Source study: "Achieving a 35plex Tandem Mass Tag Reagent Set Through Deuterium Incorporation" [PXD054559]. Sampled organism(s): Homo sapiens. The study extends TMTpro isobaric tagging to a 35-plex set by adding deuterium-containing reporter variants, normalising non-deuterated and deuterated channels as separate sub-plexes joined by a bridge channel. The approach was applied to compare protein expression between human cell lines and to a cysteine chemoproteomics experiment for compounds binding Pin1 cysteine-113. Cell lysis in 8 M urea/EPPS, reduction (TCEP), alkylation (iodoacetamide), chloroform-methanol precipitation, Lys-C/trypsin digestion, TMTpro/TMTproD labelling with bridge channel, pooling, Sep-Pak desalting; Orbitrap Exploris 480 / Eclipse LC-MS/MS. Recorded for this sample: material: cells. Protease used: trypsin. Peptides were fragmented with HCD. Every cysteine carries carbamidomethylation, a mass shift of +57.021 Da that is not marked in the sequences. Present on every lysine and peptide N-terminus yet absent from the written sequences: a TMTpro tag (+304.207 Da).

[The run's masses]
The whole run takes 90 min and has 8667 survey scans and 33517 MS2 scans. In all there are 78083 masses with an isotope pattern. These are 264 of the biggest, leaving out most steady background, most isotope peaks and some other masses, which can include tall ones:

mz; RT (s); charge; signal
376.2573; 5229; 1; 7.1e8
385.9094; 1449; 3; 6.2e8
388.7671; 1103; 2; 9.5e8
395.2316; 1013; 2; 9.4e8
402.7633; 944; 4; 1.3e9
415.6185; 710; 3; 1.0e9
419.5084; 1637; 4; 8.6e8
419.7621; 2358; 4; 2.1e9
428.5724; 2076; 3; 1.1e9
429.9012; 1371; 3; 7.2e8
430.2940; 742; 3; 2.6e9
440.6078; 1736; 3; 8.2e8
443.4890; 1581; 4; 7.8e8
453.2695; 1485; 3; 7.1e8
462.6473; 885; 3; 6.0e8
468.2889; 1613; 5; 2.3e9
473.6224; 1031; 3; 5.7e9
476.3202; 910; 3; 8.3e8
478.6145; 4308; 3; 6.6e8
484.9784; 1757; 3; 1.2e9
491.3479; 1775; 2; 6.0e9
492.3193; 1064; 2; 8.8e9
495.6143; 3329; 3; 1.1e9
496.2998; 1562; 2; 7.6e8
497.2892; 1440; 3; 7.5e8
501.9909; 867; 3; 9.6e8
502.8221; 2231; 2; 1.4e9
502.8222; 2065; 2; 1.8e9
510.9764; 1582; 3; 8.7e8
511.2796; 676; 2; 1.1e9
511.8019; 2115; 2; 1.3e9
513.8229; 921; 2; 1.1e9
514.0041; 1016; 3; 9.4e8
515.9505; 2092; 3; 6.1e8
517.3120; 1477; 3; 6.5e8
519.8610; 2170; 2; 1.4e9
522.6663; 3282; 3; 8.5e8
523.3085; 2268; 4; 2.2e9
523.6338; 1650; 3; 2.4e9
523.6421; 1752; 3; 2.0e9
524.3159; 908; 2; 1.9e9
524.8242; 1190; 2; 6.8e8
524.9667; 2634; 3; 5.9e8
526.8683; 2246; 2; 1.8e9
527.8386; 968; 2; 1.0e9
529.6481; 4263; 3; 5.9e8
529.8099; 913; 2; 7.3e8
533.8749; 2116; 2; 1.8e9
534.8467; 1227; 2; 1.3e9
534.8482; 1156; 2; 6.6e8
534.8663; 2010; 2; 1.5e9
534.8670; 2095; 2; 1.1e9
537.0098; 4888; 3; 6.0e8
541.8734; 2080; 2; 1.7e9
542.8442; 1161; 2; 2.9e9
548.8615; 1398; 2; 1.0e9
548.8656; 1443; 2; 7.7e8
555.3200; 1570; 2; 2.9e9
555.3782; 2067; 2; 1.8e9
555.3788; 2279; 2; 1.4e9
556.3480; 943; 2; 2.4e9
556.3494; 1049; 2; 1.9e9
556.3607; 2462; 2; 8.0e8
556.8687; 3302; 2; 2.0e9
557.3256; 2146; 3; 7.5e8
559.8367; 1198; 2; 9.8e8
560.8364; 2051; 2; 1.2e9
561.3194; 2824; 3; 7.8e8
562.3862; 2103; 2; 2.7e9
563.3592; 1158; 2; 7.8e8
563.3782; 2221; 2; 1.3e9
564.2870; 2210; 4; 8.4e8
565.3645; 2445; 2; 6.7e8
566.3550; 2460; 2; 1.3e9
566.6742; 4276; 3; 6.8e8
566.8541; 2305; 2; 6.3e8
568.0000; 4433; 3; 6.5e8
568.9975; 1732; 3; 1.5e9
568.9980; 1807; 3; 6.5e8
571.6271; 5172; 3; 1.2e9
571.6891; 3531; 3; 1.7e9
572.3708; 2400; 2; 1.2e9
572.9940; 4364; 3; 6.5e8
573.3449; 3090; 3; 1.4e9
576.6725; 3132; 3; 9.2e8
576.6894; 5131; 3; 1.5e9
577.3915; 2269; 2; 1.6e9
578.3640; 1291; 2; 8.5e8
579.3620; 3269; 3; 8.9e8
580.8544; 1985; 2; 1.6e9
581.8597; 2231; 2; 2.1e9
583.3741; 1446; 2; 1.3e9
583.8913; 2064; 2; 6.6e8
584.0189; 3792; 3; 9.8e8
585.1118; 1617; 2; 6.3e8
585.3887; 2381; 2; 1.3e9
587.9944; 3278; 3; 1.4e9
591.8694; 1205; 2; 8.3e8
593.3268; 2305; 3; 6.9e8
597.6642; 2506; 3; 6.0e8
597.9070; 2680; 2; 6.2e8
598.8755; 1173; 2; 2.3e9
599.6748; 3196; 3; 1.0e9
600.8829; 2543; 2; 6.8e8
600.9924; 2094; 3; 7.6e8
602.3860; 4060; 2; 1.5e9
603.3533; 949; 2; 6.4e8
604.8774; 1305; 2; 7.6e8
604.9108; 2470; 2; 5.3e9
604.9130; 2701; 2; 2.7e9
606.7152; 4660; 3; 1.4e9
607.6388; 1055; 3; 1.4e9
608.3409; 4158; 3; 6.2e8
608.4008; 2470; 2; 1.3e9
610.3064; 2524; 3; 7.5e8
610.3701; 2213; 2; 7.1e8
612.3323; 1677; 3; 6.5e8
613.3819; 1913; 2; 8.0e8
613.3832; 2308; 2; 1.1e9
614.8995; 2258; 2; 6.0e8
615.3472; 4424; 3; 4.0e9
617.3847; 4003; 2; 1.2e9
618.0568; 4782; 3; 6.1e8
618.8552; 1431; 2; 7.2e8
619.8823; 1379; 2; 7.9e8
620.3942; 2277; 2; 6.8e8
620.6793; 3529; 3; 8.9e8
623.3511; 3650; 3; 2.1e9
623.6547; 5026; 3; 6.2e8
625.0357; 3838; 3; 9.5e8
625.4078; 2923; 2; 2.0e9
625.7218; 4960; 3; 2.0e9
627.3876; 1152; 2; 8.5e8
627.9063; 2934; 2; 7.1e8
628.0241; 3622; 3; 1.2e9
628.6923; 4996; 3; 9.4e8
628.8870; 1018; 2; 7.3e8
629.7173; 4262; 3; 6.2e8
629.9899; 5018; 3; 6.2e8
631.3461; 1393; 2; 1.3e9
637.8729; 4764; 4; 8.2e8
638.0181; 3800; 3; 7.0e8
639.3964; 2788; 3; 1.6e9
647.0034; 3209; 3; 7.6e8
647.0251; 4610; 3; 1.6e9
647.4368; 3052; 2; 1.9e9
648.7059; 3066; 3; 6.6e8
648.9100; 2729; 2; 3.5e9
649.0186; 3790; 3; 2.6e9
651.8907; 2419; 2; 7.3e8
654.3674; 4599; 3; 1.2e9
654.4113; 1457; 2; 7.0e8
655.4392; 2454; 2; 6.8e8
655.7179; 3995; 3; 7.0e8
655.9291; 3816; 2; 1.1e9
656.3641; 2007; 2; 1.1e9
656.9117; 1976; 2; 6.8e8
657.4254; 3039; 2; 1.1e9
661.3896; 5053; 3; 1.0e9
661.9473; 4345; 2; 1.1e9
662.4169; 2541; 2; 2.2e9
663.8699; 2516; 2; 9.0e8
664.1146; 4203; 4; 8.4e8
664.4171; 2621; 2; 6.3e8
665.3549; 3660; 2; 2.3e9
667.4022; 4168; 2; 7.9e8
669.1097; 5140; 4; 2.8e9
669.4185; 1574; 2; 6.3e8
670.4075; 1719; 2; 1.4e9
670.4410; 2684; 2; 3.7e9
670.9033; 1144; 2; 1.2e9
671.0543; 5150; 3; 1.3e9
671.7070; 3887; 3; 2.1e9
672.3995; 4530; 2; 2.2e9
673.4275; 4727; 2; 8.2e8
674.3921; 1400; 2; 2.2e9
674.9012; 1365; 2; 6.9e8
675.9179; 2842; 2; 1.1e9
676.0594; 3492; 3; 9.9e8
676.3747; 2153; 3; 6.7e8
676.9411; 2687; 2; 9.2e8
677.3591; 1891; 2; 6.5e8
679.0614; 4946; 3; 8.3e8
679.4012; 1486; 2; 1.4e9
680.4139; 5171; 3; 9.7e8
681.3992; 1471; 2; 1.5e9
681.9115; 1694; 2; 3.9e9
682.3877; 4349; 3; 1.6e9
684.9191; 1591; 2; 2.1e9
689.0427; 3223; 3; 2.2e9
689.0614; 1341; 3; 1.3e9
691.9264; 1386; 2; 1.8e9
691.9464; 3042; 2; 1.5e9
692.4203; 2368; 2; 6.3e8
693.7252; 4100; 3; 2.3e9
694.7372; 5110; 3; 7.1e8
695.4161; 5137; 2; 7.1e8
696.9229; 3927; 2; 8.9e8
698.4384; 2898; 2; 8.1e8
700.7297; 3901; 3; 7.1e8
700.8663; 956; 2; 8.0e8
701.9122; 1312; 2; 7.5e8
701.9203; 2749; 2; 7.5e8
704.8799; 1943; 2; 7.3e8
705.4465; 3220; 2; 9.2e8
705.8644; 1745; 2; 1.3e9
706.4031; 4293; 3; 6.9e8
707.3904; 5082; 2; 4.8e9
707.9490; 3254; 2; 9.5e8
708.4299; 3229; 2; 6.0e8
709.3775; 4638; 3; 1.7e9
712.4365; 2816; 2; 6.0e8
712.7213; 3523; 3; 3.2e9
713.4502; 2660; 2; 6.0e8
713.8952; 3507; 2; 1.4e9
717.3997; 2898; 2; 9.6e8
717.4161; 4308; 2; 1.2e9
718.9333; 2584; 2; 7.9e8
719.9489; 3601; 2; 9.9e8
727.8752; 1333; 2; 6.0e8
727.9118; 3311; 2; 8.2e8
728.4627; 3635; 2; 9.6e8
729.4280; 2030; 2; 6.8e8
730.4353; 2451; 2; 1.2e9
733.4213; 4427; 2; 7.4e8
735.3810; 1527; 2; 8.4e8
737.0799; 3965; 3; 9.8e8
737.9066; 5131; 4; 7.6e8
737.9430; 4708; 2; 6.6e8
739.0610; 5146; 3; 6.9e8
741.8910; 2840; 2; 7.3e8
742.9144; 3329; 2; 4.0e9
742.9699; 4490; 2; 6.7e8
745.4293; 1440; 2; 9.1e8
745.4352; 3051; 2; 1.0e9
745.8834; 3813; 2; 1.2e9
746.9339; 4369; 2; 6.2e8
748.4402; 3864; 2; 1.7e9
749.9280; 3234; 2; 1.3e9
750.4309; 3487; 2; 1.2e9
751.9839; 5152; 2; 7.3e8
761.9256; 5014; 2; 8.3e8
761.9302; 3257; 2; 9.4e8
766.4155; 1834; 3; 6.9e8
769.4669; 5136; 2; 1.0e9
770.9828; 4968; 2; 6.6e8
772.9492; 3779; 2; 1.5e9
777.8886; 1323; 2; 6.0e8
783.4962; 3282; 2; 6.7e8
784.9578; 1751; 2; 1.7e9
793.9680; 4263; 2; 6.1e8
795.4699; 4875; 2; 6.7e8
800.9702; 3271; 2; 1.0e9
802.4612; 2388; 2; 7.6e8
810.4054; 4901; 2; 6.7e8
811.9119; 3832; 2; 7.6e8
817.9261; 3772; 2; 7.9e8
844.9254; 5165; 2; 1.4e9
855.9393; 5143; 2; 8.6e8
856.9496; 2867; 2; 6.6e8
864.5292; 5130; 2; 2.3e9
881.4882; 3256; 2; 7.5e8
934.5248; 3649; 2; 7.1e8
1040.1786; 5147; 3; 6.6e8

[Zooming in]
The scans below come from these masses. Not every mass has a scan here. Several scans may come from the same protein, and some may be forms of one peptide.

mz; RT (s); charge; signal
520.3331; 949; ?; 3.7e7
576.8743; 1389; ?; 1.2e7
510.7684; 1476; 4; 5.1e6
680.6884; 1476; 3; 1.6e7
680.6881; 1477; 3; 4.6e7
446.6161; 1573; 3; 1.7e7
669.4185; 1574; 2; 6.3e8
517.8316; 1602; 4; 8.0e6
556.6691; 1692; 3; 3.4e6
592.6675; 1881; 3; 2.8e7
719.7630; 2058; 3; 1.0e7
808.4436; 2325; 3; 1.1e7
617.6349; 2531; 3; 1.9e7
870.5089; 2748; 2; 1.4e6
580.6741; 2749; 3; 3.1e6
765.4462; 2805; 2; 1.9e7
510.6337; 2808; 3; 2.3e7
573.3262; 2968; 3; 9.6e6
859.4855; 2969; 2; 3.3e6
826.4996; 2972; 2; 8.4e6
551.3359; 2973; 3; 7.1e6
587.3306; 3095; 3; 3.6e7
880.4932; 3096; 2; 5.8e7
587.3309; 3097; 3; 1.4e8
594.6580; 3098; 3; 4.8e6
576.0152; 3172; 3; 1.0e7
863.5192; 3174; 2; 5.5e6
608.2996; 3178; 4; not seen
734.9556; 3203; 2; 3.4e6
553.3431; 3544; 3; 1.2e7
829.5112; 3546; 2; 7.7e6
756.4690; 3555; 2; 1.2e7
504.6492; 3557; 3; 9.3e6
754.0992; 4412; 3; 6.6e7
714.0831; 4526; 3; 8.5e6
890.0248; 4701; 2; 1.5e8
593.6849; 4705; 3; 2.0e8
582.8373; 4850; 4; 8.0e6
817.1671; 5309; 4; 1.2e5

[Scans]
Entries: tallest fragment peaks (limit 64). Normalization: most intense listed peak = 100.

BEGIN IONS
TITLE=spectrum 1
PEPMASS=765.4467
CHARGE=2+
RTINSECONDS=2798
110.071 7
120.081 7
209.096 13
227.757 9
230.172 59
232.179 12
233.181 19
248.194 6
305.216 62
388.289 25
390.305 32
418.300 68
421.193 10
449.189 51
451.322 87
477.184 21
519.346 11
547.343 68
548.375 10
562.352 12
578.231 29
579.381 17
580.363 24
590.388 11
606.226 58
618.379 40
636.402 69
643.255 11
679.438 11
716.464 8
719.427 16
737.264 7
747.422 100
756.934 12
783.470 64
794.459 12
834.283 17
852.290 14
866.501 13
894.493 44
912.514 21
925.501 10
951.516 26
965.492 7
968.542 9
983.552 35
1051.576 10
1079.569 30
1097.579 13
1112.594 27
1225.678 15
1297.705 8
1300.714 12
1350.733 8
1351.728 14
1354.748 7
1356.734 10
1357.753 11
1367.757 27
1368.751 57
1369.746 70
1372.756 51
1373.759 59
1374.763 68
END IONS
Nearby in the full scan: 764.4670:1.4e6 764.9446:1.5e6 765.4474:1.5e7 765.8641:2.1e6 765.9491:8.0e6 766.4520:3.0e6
Matched peaks: {"451.322": "y1 +K", "579.381": "y2 +Q", "636.402": "y3 +G", "783.470": "y4 +F", "912.514": "y5 +E", "983.552": "y6 +A", "1112.594": "y7 +E", "418.300": "b1 +L", "547.343": "b2 +E", "618.379": "b3 +A", "747.422": "b4 +E", "894.493": "b5 +F", "951.516": "b6 +G", "1079.569": "b7 +Q", "562.352": "y2-NH3", "390.305": "a1", "519.346": "a2", "590.388": "a3", "719.427": "a4", "866.501": "a5", "1051.576": "a7", "756.934": "precursor-NH3++", "120.081": "immonium F", "305.216": "cleaved tag"}
First choice: LEAEFGQK - almost certain, 99%
Protein: Selenocysteine lyase (SCLY, Q96I15)

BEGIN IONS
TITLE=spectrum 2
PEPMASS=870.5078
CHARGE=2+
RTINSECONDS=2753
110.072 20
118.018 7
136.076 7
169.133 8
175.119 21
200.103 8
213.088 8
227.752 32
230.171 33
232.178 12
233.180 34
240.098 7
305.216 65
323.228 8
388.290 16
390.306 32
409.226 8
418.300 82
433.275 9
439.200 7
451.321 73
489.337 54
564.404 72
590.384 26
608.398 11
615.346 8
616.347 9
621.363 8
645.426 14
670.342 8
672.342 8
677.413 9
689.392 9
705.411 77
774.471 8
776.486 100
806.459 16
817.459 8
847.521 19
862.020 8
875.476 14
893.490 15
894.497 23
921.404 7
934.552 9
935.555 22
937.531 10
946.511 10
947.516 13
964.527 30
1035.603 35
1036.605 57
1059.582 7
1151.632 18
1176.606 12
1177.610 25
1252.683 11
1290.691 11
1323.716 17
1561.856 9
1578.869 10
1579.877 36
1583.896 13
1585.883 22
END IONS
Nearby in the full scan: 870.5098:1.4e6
Matched peaks: {"451.321": "y1 +K", "564.404": "y2 +L", "776.486": "y4 +PD", "847.521": "y5 +A", "934.552": "y6 +S", "1035.603": "y7 +T", "418.300": "b1 +L", "489.337": "b2 +A", "590.384": "b3 +T", "705.411": "b4 +N(deam)", "806.459": "b5 +T", "893.490": "b6 +S", "964.527": "b7 +A", "1176.606": "b9 +PD", "875.476": "b6-H2O", "946.511": "b7-H2O", "390.306": "a1", "677.413": "a4", "213.088": "internal-PD", "305.216": "cleaved tag"}
First choice: LATN(deam)TSAPDLK - almost certain, 99%
Protein: Microtubule-associated protein 4 (MAP4, P27816)

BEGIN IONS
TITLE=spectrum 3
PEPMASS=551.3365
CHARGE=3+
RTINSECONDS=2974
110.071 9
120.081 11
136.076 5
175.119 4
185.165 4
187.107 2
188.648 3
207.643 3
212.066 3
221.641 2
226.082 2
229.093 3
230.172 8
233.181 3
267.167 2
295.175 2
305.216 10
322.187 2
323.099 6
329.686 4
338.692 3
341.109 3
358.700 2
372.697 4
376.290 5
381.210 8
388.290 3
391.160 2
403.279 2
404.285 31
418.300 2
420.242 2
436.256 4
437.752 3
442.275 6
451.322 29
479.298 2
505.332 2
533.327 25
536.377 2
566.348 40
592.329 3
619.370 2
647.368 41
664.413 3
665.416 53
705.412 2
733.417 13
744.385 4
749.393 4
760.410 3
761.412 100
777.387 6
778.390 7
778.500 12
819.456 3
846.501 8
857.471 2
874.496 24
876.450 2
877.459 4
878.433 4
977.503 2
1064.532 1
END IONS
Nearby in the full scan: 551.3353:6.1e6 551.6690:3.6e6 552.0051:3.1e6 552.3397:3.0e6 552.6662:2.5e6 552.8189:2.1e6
Matched peaks: {"451.322": "y1 +K", "566.348": "y2 +D", "665.416": "y3 +V", "778.500": "y4 +I", "404.285": "b1 +V", "533.327": "b2 +E", "647.368": "b3 +N", "761.412": "b4 +N", "874.496": "b5 +L", "744.385": "b4-NH3", "857.471": "b5-NH3", "376.290": "a1", "505.332": "a2", "619.370": "a3", "733.417": "a4", "846.501": "a5", "229.093": "internal-NN", "305.216": "cleaved tag"}
First choice: VENNLIVDK - almost certain, 99%
Protein: Cyclin-dependent kinase 13 (CDK13, Q14004)

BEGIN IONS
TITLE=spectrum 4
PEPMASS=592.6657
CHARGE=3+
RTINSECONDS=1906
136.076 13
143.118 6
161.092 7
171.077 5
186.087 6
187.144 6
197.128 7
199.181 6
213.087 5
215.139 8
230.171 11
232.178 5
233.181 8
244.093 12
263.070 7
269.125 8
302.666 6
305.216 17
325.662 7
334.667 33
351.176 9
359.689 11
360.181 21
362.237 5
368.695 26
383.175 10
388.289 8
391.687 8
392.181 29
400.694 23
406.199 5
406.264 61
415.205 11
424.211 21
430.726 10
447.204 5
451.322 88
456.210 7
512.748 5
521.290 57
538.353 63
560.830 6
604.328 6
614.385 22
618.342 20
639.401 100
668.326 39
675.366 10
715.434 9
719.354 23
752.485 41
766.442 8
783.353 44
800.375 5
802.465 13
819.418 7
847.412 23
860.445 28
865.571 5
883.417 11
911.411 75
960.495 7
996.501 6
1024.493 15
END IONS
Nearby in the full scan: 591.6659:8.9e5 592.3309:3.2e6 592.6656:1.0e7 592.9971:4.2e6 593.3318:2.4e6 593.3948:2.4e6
Matched peaks: {"451.322": "y1 +K", "538.353": "y2 +S", "639.401": "y3 +T", "752.485": "y4 +I", "865.571": "y5 +I", "406.264": "b1 +T", "521.290": "b2 +D", "668.326": "b3 +M(ox)", "783.353": "b4 +D", "911.411": "b5 +Q", "1024.493": "b6 +I", "604.328": "b3-CH4SO", "719.354": "b4-CH4SO", "847.412": "b5-CH4SO", "960.495": "b6-CH4SO", "883.417": "a5", "996.501": "a6", "187.144": "internal-IT-CO", "197.128": "internal-IT-H2O", "215.139": "internal-IT", "244.093": "internal-DQ", "263.070": "internal-DM(ox)", "305.216": "cleaved tag"}
First choice: TDM(ox)DQIITSK - highly likely, 90%
Protein: Protein Niban 2 (NIBAN2, Q96TA1)

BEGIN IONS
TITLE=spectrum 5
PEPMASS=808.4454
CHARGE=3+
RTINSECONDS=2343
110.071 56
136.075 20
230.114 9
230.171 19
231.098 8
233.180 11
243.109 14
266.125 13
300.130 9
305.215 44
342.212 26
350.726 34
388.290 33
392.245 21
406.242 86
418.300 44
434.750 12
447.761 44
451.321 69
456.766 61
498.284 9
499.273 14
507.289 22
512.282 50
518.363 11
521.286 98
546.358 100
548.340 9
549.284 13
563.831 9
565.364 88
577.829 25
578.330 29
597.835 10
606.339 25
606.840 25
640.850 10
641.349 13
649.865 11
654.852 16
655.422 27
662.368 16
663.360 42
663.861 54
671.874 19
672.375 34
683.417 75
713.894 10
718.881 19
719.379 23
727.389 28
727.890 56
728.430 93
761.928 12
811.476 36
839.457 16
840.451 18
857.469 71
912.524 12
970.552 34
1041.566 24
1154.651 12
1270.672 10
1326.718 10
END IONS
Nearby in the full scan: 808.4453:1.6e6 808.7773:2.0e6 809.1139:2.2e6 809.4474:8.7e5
Matched peaks: {"451.321": "y1 +K", "565.364": "y2 +N", "728.430": "y3 +Y", "857.469": "y4 +E", "970.552": "y5 +L", "418.300": "b1 +L", "546.358": "b2 +Q", "683.417": "b3 +H", "342.212": "b3++", "811.476": "b4 +Q", "406.242": "b4++", "912.524": "b5 +T", "456.766": "b5++", "1041.566": "b6 +E", "521.286": "b6++", "1154.651": "b7 +L", "577.829": "b7++", "606.339": "b8++ +G", "663.360": "b9++ +N", "727.389": "b10++ +Q", "548.340": "y2-NH3", "839.457": "y4-H2O", "840.451": "y4-NH3", "447.761": "b5-H2O++", "512.282": "b6-H2O++", "654.852": "b9-NH3++", "718.881": "b10-NH3++", "518.363": "a2", "655.422": "a3", "230.114": "internal-QT", "231.098": "internal-TE", "243.109": "internal-NQ", "266.125": "internal-QH", "300.130": "internal-GNQ", "110.071": "immonium H", "136.075": "immonium Y", "305.215": "cleaved tag", "578.330": "b7++ M+1", "606.840": "b8++ M+1", "663.861": "b9++ M+1", "719.379": "b10-NH3++ M+1"}
First choice: LQHQTELGNQLEYNK - almost certain, 99%
Protein: Serine/threonine-protein kinase TAO2 (TAOK2, Q9UL54)

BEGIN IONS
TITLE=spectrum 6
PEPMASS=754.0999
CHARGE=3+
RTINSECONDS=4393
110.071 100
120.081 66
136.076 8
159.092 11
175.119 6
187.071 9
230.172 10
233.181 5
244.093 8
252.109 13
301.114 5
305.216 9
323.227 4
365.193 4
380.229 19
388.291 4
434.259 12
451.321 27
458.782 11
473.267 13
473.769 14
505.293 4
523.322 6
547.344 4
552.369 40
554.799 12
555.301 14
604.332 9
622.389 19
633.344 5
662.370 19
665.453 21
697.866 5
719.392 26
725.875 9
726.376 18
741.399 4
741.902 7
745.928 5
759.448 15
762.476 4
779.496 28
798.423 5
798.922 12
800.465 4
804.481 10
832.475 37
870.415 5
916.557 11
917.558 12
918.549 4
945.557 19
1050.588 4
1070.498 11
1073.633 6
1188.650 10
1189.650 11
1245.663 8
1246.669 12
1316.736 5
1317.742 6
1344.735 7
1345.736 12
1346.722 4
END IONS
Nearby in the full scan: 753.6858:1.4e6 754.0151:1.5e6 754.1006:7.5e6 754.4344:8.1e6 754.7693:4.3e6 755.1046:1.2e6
Matched peaks: {"451.321": "y1 +K", "552.369": "y2 +T", "665.453": "y3 +I", "779.496": "y4 +N", "916.557": "y5 +H", "458.782": "y5++", "434.259": "b1 +E", "547.344": "b2 +L", "662.370": "b3 +D", "719.392": "b4 +G", "832.475": "b5 +I", "945.557": "b6 +I", "1188.650": "b8 +QD", "1245.663": "b9 +G", "1344.735": "b10 +V", "741.399": "b11++ +H", "798.423": "b12++ +N", "762.476": "y4-NH3", "804.481": "a5", "1316.736": "a10", "244.093": "internal-QD", "252.109": "internal-HN", "301.114": "internal-QDG", "365.193": "internal-HNI", "110.071": "immonium H", "305.216": "cleaved tag", "741.902": "b11++ M+1", "917.558": "y5 M+1", "1189.650": "b8 M+1", "1246.669": "b9 M+1", "1317.742": "a10 M+1"}
First choice: ELDGIIQDGVHNITK - almost certain, 99%
Protein: ATP-dependent RNA helicase SUPV3L1, mitochondrial (SUPV3L1, Q8IYB8)

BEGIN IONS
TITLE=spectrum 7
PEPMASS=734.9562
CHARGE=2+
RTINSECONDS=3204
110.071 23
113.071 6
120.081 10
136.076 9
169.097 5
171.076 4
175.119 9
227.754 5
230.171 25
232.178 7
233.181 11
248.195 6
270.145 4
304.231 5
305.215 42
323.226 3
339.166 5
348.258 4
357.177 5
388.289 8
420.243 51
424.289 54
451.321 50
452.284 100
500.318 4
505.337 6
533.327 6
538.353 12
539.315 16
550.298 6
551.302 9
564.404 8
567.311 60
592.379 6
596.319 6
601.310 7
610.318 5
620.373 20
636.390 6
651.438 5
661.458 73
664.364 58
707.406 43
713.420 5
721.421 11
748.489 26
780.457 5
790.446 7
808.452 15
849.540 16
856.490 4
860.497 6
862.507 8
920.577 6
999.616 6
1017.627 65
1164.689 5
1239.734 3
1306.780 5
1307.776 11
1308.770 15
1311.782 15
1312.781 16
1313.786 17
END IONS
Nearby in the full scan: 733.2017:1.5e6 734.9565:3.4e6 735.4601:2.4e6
Matched peaks: {"451.321": "y1 +K", "564.404": "y2 +L", "661.458": "y3 +P", "748.489": "y4 +S", "849.540": "y5 +T", "920.577": "y6 +A", "1017.627": "y7 +P", "452.284": "b1 +F", "620.373": "b3 +PA", "721.421": "b4 +T", "808.452": "b5 +S", "999.616": "y7-H2O", "790.446": "b5-H2O", "424.289": "a1", "592.379": "a3", "780.457": "a5", "169.097": "internal-PA", "270.145": "internal-PAT", "357.177": "internal-PATS", "567.311": "internal-PATSPL", "120.081": "immonium F", "305.215": "cleaved tag"}
First choice: FPATSPLK - almost certain, 99%
Protein: DEP domain-containing protein 1A (DEPDC1, Q5TB30)

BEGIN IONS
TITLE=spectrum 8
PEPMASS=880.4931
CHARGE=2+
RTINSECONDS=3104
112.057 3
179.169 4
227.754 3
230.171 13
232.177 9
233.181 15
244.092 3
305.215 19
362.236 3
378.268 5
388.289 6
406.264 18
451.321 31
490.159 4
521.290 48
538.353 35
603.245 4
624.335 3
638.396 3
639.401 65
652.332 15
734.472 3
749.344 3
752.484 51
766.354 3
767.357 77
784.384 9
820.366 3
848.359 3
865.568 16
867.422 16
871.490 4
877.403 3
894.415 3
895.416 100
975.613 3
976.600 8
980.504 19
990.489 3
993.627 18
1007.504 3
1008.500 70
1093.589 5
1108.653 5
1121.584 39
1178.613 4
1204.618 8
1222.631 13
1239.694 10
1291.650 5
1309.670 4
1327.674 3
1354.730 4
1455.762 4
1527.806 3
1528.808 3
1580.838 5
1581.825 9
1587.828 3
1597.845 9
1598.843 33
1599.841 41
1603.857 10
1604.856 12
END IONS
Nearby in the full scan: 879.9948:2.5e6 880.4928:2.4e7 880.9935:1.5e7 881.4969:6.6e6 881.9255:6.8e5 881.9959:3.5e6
Compared with scan 4, the neutral mass is about 16.00 Da lighter. The peaks in common include that scan's b1, b2, y1, y2, y3, y4 and y5. Shifted by that mass: that scan's b3 to 652.332, b4 to 767.357, b5 to 895.416, b6 to 1008.500.
Matched peaks: {"451.321": "y1 +K", "538.353": "y2 +S", "639.401": "y3 +T", "752.484": "y4 +I", "865.568": "y5 +I", "993.627": "y6 +Q", "1108.653": "y7 +D", "1239.694": "y8 +M", "1354.730": "y9 +D", "406.264": "b1 +T", "521.290": "b2 +D", "652.332": "b3 +M", "767.357": "b4 +D", "895.416": "b5 +Q", "1008.500": "b6 +I", "1121.584": "b7 +I", "1222.631": "b8 +T", "1309.670": "b9 +S", "734.472": "y4-H2O", "975.613": "y6-H2O", "976.600": "y6-NH3", "749.344": "b4-H2O", "877.403": "b5-H2O", "990.489": "b6-H2O", "1204.618": "b8-H2O", "1291.650": "b9-H2O", "378.268": "a1", "624.335": "a3", "867.422": "a5", "980.504": "a6", "1093.589": "a7", "871.490": "precursor-H2O++", "244.092": "internal-DQ", "490.159": "internal-DMDQ", "305.215": "cleaved tag"}
First choice: TDMDQIITSK - almost certain, 99%
Protein: Protein Niban 2 (NIBAN2, Q96TA1)

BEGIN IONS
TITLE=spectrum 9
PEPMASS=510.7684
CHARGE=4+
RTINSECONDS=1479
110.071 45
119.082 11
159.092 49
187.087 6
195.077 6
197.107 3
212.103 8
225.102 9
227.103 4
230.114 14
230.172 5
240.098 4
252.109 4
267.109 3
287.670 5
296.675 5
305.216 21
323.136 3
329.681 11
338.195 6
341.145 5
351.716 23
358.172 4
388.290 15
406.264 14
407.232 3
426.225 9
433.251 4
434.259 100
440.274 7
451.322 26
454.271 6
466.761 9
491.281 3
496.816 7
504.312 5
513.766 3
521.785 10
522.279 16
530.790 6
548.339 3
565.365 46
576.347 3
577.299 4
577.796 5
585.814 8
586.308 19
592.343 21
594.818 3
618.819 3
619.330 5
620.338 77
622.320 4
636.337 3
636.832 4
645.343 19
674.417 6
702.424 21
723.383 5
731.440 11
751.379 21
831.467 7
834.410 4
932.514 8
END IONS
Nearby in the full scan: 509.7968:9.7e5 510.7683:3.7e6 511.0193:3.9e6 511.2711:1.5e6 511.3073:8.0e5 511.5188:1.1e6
Matched peaks: {"451.322": "y1 +K", "565.365": "y2 +N", "702.424": "y3 +H", "351.716": "y3++", "831.467": "y4 +E", "932.514": "y5 +T", "466.761": "y5++", "530.790": "y6++ +Q", "594.818": "y7++ +Q", "645.343": "y8++ +T", "434.259": "b1 +E", "620.338": "b2 +W", "751.379": "b3 +M", "548.339": "y2-NH3", "407.232": "y4-H2O++", "521.785": "y6-H2O++", "522.279": "y6-NH3++", "585.814": "y7-H2O++", "586.308": "y7-NH3++", "636.337": "y8-H2O++", "636.832": "y8-NH3++", "834.410": "b4-H2O", "406.264": "a1", "592.343": "a2", "723.383": "a3", "212.103": "internal-TQ-H2O", "230.114": "internal-TQ", "252.109": "internal-HN", "267.109": "internal-EH", "358.172": "internal-TQQ", "110.071": "immonium H", "159.092": "immonium W", "305.216": "cleaved tag"}
First choice: EWMTQQTEHNK - almost certain, 99%
Protein: ATP-dependent RNA helicase SUPV3L1, mitochondrial (SUPV3L1, Q8IYB8)

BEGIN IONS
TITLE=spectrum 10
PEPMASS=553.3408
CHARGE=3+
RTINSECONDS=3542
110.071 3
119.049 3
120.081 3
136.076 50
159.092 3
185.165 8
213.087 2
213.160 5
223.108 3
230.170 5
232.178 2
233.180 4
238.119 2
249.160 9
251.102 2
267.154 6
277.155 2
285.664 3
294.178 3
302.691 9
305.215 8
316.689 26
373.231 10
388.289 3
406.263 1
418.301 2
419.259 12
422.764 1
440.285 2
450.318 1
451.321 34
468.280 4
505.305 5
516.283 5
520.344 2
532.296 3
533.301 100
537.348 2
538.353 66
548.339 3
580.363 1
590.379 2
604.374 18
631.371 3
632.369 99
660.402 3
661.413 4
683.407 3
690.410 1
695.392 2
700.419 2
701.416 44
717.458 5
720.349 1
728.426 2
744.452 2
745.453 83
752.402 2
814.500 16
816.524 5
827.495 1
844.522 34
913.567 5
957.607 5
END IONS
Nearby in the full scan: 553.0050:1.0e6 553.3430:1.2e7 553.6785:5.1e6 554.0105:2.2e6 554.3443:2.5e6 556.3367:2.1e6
Matched peaks: {"451.321": "y1 +K", "538.353": "y2 +S", "701.416": "y3 +Y", "814.500": "y4 +L", "913.567": "y5 +V", "419.259": "b1 +N", "533.301": "b2 +N", "632.369": "b3 +V", "745.453": "b4 +L", "844.522": "b5 +V", "957.607": "b6 +L", "520.344": "y2-H2O", "683.407": "y3-H2O", "728.426": "b4-NH3", "827.495": "b5-NH3", "505.305": "a2", "604.374": "a3", "717.458": "a4", "816.524": "a5", "185.165": "internal-VL-CO", "213.160": "internal-VL", "223.108": "internal-YS-CO", "249.160": "internal-LY-CO", "251.102": "internal-YS", "277.155": "internal-LY", "136.076": "immonium Y", "305.215": "cleaved tag"}
First choice: NNVLVLYSK - almost certain, 99%
Protein: Protein disulfide-isomerase A5 (PDIA5, Q14554)

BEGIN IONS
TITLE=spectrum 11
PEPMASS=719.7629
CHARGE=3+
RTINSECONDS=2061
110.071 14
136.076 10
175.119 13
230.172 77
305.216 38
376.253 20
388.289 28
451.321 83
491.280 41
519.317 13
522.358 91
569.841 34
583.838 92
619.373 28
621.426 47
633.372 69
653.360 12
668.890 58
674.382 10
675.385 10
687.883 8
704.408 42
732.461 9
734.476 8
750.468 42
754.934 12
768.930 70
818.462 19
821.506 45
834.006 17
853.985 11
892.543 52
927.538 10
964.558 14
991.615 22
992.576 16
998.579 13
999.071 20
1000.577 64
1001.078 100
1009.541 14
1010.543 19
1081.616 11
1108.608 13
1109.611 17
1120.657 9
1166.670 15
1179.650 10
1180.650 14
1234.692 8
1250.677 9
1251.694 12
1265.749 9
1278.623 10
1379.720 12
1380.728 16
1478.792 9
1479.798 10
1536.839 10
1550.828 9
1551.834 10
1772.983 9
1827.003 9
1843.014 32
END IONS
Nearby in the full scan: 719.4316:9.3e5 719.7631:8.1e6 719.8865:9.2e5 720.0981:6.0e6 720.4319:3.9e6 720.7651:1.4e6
Matched peaks: {"451.321": "y1 +K", "522.358": "y2 +A", "621.426": "y3 +V", "750.468": "y4 +E", "821.506": "y5 +A", "892.543": "y6 +A", "991.615": "y7 +V", "1120.657": "y8 +E", "1234.692": "y9 +N", "834.006": "y10++ +K", "376.253": "b1 +A", "491.280": "b2 +D", "519.317": "b4++ +KN", "1166.670": "b5 +E", "583.838": "b5++", "1265.749": "b6 +V", "633.372": "b6++", "668.890": "b7++ +A", "704.408": "b8++ +A", "768.930": "b9++ +E", "818.462": "b10++ +V", "853.985": "b11++ +A", "732.461": "y4-H2O", "305.216": "cleaved tag"}
First choice: ADKNEVAAEVAK - almost certain, 99%
Protein: Methionine--tRNA ligase, cytoplasmic (MARS1, P56192)

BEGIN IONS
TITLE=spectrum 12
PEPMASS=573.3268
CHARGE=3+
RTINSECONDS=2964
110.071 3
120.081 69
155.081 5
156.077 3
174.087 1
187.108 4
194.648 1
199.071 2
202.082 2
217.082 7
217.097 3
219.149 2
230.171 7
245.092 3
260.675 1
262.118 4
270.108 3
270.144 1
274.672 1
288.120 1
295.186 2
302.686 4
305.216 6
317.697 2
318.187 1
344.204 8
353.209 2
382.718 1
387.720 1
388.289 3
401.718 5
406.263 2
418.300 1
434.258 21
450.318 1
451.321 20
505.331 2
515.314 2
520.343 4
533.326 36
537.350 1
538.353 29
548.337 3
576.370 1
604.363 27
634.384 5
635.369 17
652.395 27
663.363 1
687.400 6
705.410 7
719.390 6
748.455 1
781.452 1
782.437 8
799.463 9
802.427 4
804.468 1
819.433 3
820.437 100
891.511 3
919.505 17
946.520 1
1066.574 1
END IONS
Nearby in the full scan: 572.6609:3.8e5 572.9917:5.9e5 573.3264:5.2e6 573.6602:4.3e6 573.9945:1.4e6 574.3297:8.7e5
Matched peaks: {"451.321": "y1 +K", "538.353": "y2 +S", "652.395": "y3 +N", "799.463": "y4 +F", "434.258": "b1 +E", "533.326": "b2 +V", "604.363": "b3 +A", "705.410": "b4 +T", "820.437": "b5 +D", "919.505": "b6 +V", "1066.574": "b7 +F", "520.343": "y2-H2O", "260.675": "y2-H2O++", "634.384": "y3-H2O", "635.369": "y3-NH3", "317.697": "y3-H2O++", "318.187": "y3-NH3++", "781.452": "y4-H2O", "782.437": "y4-NH3", "515.314": "b2-H2O", "687.400": "b4-H2O", "802.427": "b5-H2O", "406.263": "a1", "505.331": "a2", "576.370": "a3", "891.511": "a6", "174.087": "internal-NS-CO", "199.071": "internal-TD-H2O", "202.082": "internal-NS", "217.082": "internal-TD", "262.118": "internal-FN", "270.108": "internal-ATD-H2O", "288.120": "internal-ATD", "120.081": "immonium F", "305.216": "cleaved tag"}
First choice: EVATDVFNSK - almost certain, 99%
Protein: Tumor necrosis factor alpha-induced protein 8 (TNFAIP8, O95379)

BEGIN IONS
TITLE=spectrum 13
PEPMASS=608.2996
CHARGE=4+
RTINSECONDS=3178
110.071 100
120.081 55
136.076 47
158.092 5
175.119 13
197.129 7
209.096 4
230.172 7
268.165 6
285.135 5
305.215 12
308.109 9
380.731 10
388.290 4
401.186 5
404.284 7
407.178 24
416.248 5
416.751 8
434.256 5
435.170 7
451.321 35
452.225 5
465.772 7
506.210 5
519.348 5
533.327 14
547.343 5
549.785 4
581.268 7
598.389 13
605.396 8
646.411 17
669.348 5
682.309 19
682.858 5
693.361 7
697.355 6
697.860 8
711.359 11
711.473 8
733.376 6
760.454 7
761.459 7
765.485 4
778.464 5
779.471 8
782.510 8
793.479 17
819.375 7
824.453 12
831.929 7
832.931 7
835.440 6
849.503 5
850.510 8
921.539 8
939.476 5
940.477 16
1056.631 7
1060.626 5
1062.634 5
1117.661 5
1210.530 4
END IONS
Matched peaks: {"175.119": "y1 +R", "452.225": "y3 +YN", "581.268": "y4 +E", "682.309": "y5 +T", "819.375": "y6 +H", "404.284": "b1 +V", "533.327": "b2 +E", "646.411": "b3 +L", "793.479": "b4 +F", "465.772": "b5++ +H", "697.355": "b9++", "158.092": "y1-NH3", "401.186": "y6-H2O++", "765.485": "a4", "285.135": "internal-FH", "110.071": "immonium H", "120.081": "immonium F", "136.076": "immonium Y", "305.215": "cleaved tag", "697.860": "b9++ M+1"}
First choice: VELFHYQDGAFHTEYNR - almost certain, 99%
Protein: Protein disulfide-isomerase A5 (PDIA5, Q14554)

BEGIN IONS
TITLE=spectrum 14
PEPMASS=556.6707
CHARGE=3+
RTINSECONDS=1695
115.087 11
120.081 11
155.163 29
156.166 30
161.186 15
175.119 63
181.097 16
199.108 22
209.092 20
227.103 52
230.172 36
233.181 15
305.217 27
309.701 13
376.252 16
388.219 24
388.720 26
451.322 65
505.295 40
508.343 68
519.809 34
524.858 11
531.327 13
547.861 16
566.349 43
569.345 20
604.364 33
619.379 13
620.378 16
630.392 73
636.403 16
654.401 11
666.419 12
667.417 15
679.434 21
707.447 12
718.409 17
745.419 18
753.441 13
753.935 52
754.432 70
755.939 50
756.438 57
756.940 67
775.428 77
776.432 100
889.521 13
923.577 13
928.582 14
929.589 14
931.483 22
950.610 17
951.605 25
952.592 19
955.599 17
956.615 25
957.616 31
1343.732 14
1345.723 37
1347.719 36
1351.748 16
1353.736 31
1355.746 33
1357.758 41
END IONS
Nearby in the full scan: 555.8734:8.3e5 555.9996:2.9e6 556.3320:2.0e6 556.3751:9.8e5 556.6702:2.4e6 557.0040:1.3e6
Matched peaks: {"175.119": "y1 +R", "531.327": "y5", "630.392": "y6 +V", "745.419": "y7 +D", "931.483": "y9 +GE", "923.577": "b3 +KGE", "519.809": "b4++ +D", "569.345": "b5++ +V", "654.401": "b7++ +LG", "305.217": "cleaved tag"}
First choice: KGEDVLGSVR - highly likely, 90%
Protein: Methionine--tRNA ligase, cytoplasmic (MARS1, P56192)

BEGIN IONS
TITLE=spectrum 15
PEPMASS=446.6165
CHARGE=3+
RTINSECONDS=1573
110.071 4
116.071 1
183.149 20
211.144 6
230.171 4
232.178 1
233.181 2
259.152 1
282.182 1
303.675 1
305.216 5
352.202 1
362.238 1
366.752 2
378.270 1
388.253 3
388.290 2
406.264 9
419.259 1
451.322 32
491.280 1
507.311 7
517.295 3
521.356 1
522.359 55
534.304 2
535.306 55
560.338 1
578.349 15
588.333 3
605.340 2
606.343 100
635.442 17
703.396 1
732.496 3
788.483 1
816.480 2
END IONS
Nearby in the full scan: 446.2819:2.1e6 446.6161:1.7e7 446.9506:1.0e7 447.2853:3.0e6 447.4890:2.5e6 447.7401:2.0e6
Matched peaks: {"451.322": "y1 +K", "522.359": "y2 +A", "635.442": "y3 +L", "732.496": "y4 +P", "366.752": "y4++", "406.264": "b1 +T", "535.306": "b2 +E", "606.343": "b3 +A", "703.396": "b4 +P", "816.480": "b5 +L", "517.295": "b2-H2O", "588.333": "b3-H2O", "378.270": "a1", "507.311": "a2", "578.349": "a3", "788.483": "a5", "183.149": "internal-PL-CO", "211.144": "internal-PL", "282.182": "internal-APL", "305.216": "cleaved tag"}
First choice: TEAPLAK - almost certain, 99%
Protein: Microtubule-associated protein 4 (MAP4, P27816)

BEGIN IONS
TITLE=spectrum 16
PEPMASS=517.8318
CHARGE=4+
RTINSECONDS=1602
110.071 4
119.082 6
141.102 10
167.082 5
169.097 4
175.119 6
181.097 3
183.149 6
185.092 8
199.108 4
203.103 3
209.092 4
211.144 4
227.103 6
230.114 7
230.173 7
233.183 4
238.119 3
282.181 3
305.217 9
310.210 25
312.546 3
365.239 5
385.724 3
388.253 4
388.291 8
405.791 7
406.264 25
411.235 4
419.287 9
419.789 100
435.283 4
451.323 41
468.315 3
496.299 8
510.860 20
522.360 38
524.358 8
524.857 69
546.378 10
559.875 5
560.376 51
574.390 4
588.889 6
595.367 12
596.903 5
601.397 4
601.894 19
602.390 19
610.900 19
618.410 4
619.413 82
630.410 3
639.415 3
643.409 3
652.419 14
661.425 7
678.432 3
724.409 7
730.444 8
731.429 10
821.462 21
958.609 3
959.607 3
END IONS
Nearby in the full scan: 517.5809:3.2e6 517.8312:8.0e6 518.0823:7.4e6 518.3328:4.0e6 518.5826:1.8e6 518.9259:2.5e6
Matched peaks: {"451.323": "y1 +K", "522.360": "y2 +A", "619.413": "y3 +P", "310.210": "y3++", "406.264": "b1 +T", "419.789": "b2++ +K", "468.315": "b3++ +P", "524.857": "b4++ +L", "560.376": "b5++ +A", "610.900": "b6++ +T", "661.425": "b7++ +T", "602.390": "y3-NH3", "730.444": "y4-NH3", "601.894": "b6-H2O++", "652.419": "b7-H2O++", "141.102": "internal-PA-CO", "169.097": "internal-PA", "183.149": "internal-PL-CO", "185.092": "internal-TT-H2O", "203.103": "internal-TT", "211.144": "internal-PL", "230.114": "internal-TQ", "282.181": "internal-PLA", "305.217": "cleaved tag"}
First choice: TKPLATTQPAK - almost certain, 99%
Protein: Microtubule-associated protein 4 (MAP4, P27816)

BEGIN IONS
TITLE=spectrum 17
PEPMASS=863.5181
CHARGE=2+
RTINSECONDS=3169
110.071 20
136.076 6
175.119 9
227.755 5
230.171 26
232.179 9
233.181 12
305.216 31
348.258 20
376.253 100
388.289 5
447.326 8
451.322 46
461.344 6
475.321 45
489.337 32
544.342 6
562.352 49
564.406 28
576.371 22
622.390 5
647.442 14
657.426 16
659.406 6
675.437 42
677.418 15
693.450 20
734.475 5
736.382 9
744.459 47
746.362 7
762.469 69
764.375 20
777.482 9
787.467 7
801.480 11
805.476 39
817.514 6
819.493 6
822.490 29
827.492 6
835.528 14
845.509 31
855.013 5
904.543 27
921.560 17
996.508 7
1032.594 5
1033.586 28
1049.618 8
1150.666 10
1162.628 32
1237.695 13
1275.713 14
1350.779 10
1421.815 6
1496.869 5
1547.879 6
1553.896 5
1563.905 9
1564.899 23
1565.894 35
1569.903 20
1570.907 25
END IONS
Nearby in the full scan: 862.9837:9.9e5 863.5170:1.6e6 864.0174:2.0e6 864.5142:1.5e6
Matched peaks: {"451.322": "y1 +K", "564.406": "y2 +L", "693.450": "y3 +E", "822.490": "y4 +E", "921.560": "y5 +V", "1049.618": "y6 +Q", "1150.666": "y7 +T", "1237.695": "y8 +S", "1350.779": "y9 +L", "376.253": "b1 +A", "489.337": "b2 +L", "576.371": "b3 +S", "677.418": "b4 +T", "805.476": "b5 +Q", "904.543": "b6 +V", "1033.586": "b7 +E", "1162.628": "b8 +E", "1275.713": "b9 +L", "675.437": "y3-H2O", "1032.594": "y6-NH3", "659.406": "b4-H2O", "787.467": "b5-H2O", "348.258": "a1", "461.344": "a2", "777.482": "a5", "855.013": "precursor-NH3++", "305.216": "cleaved tag"}
First choice: ALSTQVEELK - almost certain, 99%
Protein: Coiled-coil domain-containing protein 186 (CCDC186, Q7Z3E2)

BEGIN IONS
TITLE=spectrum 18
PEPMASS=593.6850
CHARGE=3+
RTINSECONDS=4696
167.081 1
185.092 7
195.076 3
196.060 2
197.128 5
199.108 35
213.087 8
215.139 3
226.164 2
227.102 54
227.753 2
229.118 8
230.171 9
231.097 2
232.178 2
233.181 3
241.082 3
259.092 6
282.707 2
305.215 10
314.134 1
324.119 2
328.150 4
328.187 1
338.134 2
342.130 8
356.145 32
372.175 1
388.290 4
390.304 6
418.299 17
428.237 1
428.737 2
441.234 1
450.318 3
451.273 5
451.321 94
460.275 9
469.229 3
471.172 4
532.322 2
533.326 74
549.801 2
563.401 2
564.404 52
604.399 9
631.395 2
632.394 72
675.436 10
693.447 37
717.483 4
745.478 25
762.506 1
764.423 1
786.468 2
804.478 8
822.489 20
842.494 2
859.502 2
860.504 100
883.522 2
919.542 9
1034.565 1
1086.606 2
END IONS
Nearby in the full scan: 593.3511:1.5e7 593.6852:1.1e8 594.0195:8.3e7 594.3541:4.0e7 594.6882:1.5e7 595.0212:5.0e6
Matched peaks: {"451.321": "y1 +K", "226.164": "y1++", "564.404": "y2 +L", "282.707": "y2++", "693.447": "y3 +E", "822.489": "y4 +E", "919.542": "y5 +P", "460.275": "y5++", "1034.565": "y6 +D", "418.299": "b1 +I", "533.326": "b2 +D", "632.394": "b3 +V", "745.478": "b4 +L", "860.504": "b5 +D", "1086.606": "b7 +PE", "675.436": "y3-H2O", "804.478": "y4-H2O", "451.273": "y5-H2O++", "842.494": "b5-H2O", "390.304": "a1", "604.399": "a3", "717.483": "a4", "185.092": "internal-DP-CO", "199.108": "internal-PE-CO", "213.087": "internal-DP", "227.102": "internal-PE", "229.118": "internal-LD", "231.097": "internal-EE-CO", "241.082": "internal-EE-H2O", "259.092": "internal-EE", "324.119": "internal-DPE-H2O", "328.187": "internal-DVL", "338.134": "internal-PEE-H2O", "342.130": "internal-DPE", "356.145": "internal-PEE", "372.175": "internal-EEL", "469.229": "internal-PEEL", "471.172": "internal-DPEE", "305.215": "cleaved tag"}
First choice: IDVLDPEELK - almost certain, 99%
Protein: Protein PBDC1 (PBDC1, Q9BVG4)

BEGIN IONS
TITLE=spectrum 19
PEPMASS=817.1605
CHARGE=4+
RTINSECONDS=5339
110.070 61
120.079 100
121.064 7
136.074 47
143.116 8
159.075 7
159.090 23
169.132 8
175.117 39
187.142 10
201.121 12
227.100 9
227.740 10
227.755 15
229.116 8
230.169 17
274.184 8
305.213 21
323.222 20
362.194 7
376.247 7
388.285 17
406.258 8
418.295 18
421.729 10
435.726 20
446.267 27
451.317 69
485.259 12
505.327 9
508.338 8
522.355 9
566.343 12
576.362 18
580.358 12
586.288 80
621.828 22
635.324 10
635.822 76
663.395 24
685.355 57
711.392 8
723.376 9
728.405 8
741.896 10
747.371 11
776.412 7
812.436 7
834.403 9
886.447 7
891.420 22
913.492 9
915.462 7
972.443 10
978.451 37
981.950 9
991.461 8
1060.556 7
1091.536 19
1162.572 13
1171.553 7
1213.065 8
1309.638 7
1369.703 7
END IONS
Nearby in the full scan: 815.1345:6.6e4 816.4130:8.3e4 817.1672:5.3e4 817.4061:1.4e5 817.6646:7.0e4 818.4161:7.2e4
Matched peaks: {"175.117": "y1 +R", "446.267": "y4 +GTL", "747.371": "y6 +WD", "834.403": "y7 +S", "891.420": "y8 +G", "978.451": "y9 +S", "1091.536": "y10 +L", "1162.572": "y11 +A", "1309.638": "y12 +F", "723.376": "b4", "362.194": "b4++", "435.726": "b5++ +F", "485.259": "b6++ +V", "586.288": "b8++ +SD", "635.822": "b9++ +V", "1369.703": "b10 +V", "685.355": "b10++", "741.896": "b11++ +I", "886.447": "b14++ +SSD", "776.412": "b12-H2O++", "159.075": "internal-GT", "201.121": "internal-IS", "110.070": "immonium H", "120.079": "immonium F", "159.090": "immonium W", "305.213": "cleaved tag"}
First choice: GHSHFVSDVVISSDGQFALSGSWDGTLR - almost certain, 99%
Protein: Small ribosomal subunit protein RACK1 (RACK1, P63244)

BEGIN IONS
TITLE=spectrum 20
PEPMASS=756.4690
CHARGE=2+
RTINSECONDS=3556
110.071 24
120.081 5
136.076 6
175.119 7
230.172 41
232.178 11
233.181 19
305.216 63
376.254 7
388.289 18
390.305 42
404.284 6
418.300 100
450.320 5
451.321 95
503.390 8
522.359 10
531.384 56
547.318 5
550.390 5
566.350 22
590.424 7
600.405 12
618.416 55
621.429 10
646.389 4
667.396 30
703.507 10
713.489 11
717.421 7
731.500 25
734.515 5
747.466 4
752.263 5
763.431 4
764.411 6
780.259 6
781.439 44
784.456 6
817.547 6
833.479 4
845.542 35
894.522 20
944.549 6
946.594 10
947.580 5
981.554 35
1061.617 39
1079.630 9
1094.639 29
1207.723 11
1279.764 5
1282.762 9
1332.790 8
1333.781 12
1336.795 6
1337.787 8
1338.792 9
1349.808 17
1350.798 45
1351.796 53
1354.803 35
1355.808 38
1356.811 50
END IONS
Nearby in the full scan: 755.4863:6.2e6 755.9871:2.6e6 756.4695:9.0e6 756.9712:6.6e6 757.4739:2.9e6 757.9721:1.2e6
Matched peaks: {"451.321": "y1 +K", "566.350": "y2 +D", "667.396": "y3 +T", "781.439": "y4 +N", "894.522": "y5 +L", "981.554": "y6 +S", "1094.639": "y7 +L", "418.300": "b1 +L", "531.384": "b2 +L", "618.416": "b3 +S", "731.500": "b4 +L", "845.542": "b5 +N", "946.594": "b6 +T", "1061.617": "b7 +D", "763.431": "y4-H2O", "764.411": "y4-NH3", "600.405": "b3-H2O", "713.489": "b4-H2O", "390.305": "a1", "503.390": "a2", "590.424": "a3", "703.507": "a4", "817.547": "a5", "747.466": "precursor-H2O++", "305.216": "cleaved tag"}
First choice: LLSLNTDK - almost certain, 99%
Protein: Coiled-coil domain-containing protein 186 (CCDC186, Q7Z3E2)

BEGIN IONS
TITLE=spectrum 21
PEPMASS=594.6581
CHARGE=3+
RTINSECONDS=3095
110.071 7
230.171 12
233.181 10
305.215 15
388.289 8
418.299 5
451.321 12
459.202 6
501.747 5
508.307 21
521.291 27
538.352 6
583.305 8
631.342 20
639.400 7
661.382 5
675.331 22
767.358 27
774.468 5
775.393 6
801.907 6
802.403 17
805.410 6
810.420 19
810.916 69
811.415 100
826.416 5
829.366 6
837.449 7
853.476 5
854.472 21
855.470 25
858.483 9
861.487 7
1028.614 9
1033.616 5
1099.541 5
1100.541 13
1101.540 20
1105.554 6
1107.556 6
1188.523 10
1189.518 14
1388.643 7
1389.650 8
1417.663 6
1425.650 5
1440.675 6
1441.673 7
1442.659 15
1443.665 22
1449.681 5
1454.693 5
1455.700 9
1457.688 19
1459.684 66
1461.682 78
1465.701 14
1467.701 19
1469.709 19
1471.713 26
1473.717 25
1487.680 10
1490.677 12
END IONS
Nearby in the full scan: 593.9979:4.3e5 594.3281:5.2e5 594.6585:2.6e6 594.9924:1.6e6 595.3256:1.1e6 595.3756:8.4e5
Matched peaks: no assignments
First choice: no reliable match

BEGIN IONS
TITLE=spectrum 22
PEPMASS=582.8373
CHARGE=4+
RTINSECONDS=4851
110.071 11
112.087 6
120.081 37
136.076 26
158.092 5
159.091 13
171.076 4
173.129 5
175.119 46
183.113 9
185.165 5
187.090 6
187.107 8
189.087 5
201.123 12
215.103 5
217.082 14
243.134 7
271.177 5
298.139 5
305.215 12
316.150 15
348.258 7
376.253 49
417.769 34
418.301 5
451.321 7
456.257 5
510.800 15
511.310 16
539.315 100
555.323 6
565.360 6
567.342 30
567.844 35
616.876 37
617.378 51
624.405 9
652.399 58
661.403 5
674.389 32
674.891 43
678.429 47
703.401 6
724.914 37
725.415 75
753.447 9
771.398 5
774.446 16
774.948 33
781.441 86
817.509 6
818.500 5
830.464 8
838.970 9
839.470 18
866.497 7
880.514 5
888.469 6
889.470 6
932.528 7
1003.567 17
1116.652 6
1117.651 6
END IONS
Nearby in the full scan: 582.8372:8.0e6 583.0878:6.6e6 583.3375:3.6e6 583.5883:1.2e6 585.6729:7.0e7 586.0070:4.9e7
Matched peaks: {"175.119": "y1 +R", "678.429": "y6", "417.769": "y7++ +R", "510.800": "y9++ +AD", "567.342": "y10++ +I", "616.876": "y11++ +V", "674.389": "y12++ +D", "724.914": "y13++ +T", "774.446": "y14++ +V", "838.970": "y15++ +E", "376.253": "b1 +A", "539.315": "b2 +Y", "652.399": "b3 +L", "781.441": "b4 +E", "880.514": "b5 +V", "158.092": "y1-NH3", "271.177": "y2-NH3", "661.403": "y6-NH3", "817.509": "y7-NH3", "932.528": "y8-NH3", "1003.567": "y9-NH3", "1116.652": "y10-NH3", "830.464": "y15-NH3++", "348.258": "a1", "624.405": "a3", "753.447": "a4", "173.129": "internal-VT-CO", "183.113": "internal-VT-H2O", "187.107": "internal-DV-CO", "189.087": "internal-TD-CO", "201.123": "internal-VT", "215.103": "internal-DV", "217.082": "internal-TD", "243.134": "internal-LE", "298.139": "internal-VTD-H2O", "316.150": "internal-VTD", "456.257": "internal-IADR", "112.087": "immonium R-NH3", "136.076": "immonium Y", "305.215": "cleaved tag", "567.844": "y10++ M+1", "617.378": "y11++ M+1", "674.891": "y12++ M+1", "1117.651": "y10-NH3 M+1"}
First choice: AYLEVTDVIADRPPPVIR - almost certain, 99%
Protein: Roundabout homolog 1 (ROBO1, Q9Y6N7)

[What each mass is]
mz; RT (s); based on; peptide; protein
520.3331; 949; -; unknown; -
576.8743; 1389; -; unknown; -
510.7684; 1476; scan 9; EWMTQQTEHNK; SUPV3L1
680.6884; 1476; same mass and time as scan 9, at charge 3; EWMTQQTEHNK; SUPV3L1
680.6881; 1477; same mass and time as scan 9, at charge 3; EWMTQQTEHNK; SUPV3L1
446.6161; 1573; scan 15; TEAPLAK; MAP4
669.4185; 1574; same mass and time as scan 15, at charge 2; TEAPLAK; MAP4
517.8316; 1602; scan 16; TKPLATTQPAK; MAP4
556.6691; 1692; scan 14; KGEDVLGSVR; MARS1
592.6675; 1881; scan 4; TDM(ox)DQIITSK; NIBAN2
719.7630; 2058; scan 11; ADKNEVAAEVAK; MARS1
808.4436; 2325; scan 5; LQHQTELGNQLEYNK; TAOK2
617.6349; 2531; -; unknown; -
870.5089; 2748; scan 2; LATN(deam)TSAPDLK; MAP4
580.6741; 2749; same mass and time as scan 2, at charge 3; LATN(deam)TSAPDLK; MAP4
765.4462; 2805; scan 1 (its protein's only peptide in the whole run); LEAEFGQK; SCLY (rests on one peptide)
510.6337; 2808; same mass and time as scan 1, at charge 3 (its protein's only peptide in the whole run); LEAEFGQK; SCLY (rests on one peptide)
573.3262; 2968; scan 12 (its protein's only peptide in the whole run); EVATDVFNSK; TNFAIP8 (rests on one peptide)
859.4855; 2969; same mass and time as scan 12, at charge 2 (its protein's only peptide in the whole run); EVATDVFNSK; TNFAIP8 (rests on one peptide)
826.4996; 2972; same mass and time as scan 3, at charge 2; VENNLIVDK; CDK13
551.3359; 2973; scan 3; VENNLIVDK; CDK13
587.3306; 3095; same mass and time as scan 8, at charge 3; TDMDQIITSK; NIBAN2
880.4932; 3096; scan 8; TDMDQIITSK; NIBAN2
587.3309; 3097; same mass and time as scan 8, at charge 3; TDMDQIITSK; NIBAN2
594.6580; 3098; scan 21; unknown; -
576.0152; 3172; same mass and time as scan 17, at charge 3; ALSTQVEELK; CCDC186
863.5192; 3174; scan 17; ALSTQVEELK; CCDC186
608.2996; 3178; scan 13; VELFHYQDGAFHTEYNR; PDIA5
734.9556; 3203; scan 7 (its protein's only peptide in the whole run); FPATSPLK; DEPDC1 (rests on one peptide)
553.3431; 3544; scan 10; NNVLVLYSK; PDIA5
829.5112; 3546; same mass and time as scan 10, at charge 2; NNVLVLYSK; PDIA5
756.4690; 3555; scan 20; LLSLNTDK; CCDC186
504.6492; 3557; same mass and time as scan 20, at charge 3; LLSLNTDK; CCDC186
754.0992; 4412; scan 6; ELDGIIQDGVHNITK; SUPV3L1
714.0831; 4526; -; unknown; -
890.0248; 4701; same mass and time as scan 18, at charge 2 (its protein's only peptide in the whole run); IDVLDPEELK; PBDC1 (rests on one peptide)
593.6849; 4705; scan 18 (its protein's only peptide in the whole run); IDVLDPEELK; PBDC1 (rests on one peptide)
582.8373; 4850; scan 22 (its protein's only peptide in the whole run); AYLEVTDVIADRPPPVIR; ROBO1 (rests on one peptide)
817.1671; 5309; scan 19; GHSHFVSDVVISSDGQFALSGSWDGTLR; RACK1

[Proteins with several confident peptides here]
- Scans 2, 15 and 16: 3 peptides of Microtubule-associated protein 4 (MAP4, P27816). These scans cover residues 554-560, 701-711 and 923-933 of its 1152 residues.
- Scans 6 and 9: 2 peptides of ATP-dependent RNA helicase SUPV3L1, mitochondrial (SUPV3L1, Q8IYB8). These scans cover residues 661-675 and 754-764 of its 786 residues.
- Scans 10 and 13: 2 peptides of Protein disulfide-isomerase A5 (PDIA5, Q14554). These scans cover residues 47-55 and 108-124 of its 519 residues.
- Scans 11 and 14: 2 peptides of Methionine--tRNA ligase, cytoplasmic (MARS1, P56192). These scans cover residues 109-118 and 864-875 of its 900 residues.
- Scans 17 and 20: 2 peptides of Coiled-coil domain-containing protein 186 (CCDC186, Q7Z3E2). These scans cover residues 44-51 and 668-677 of its 898 residues.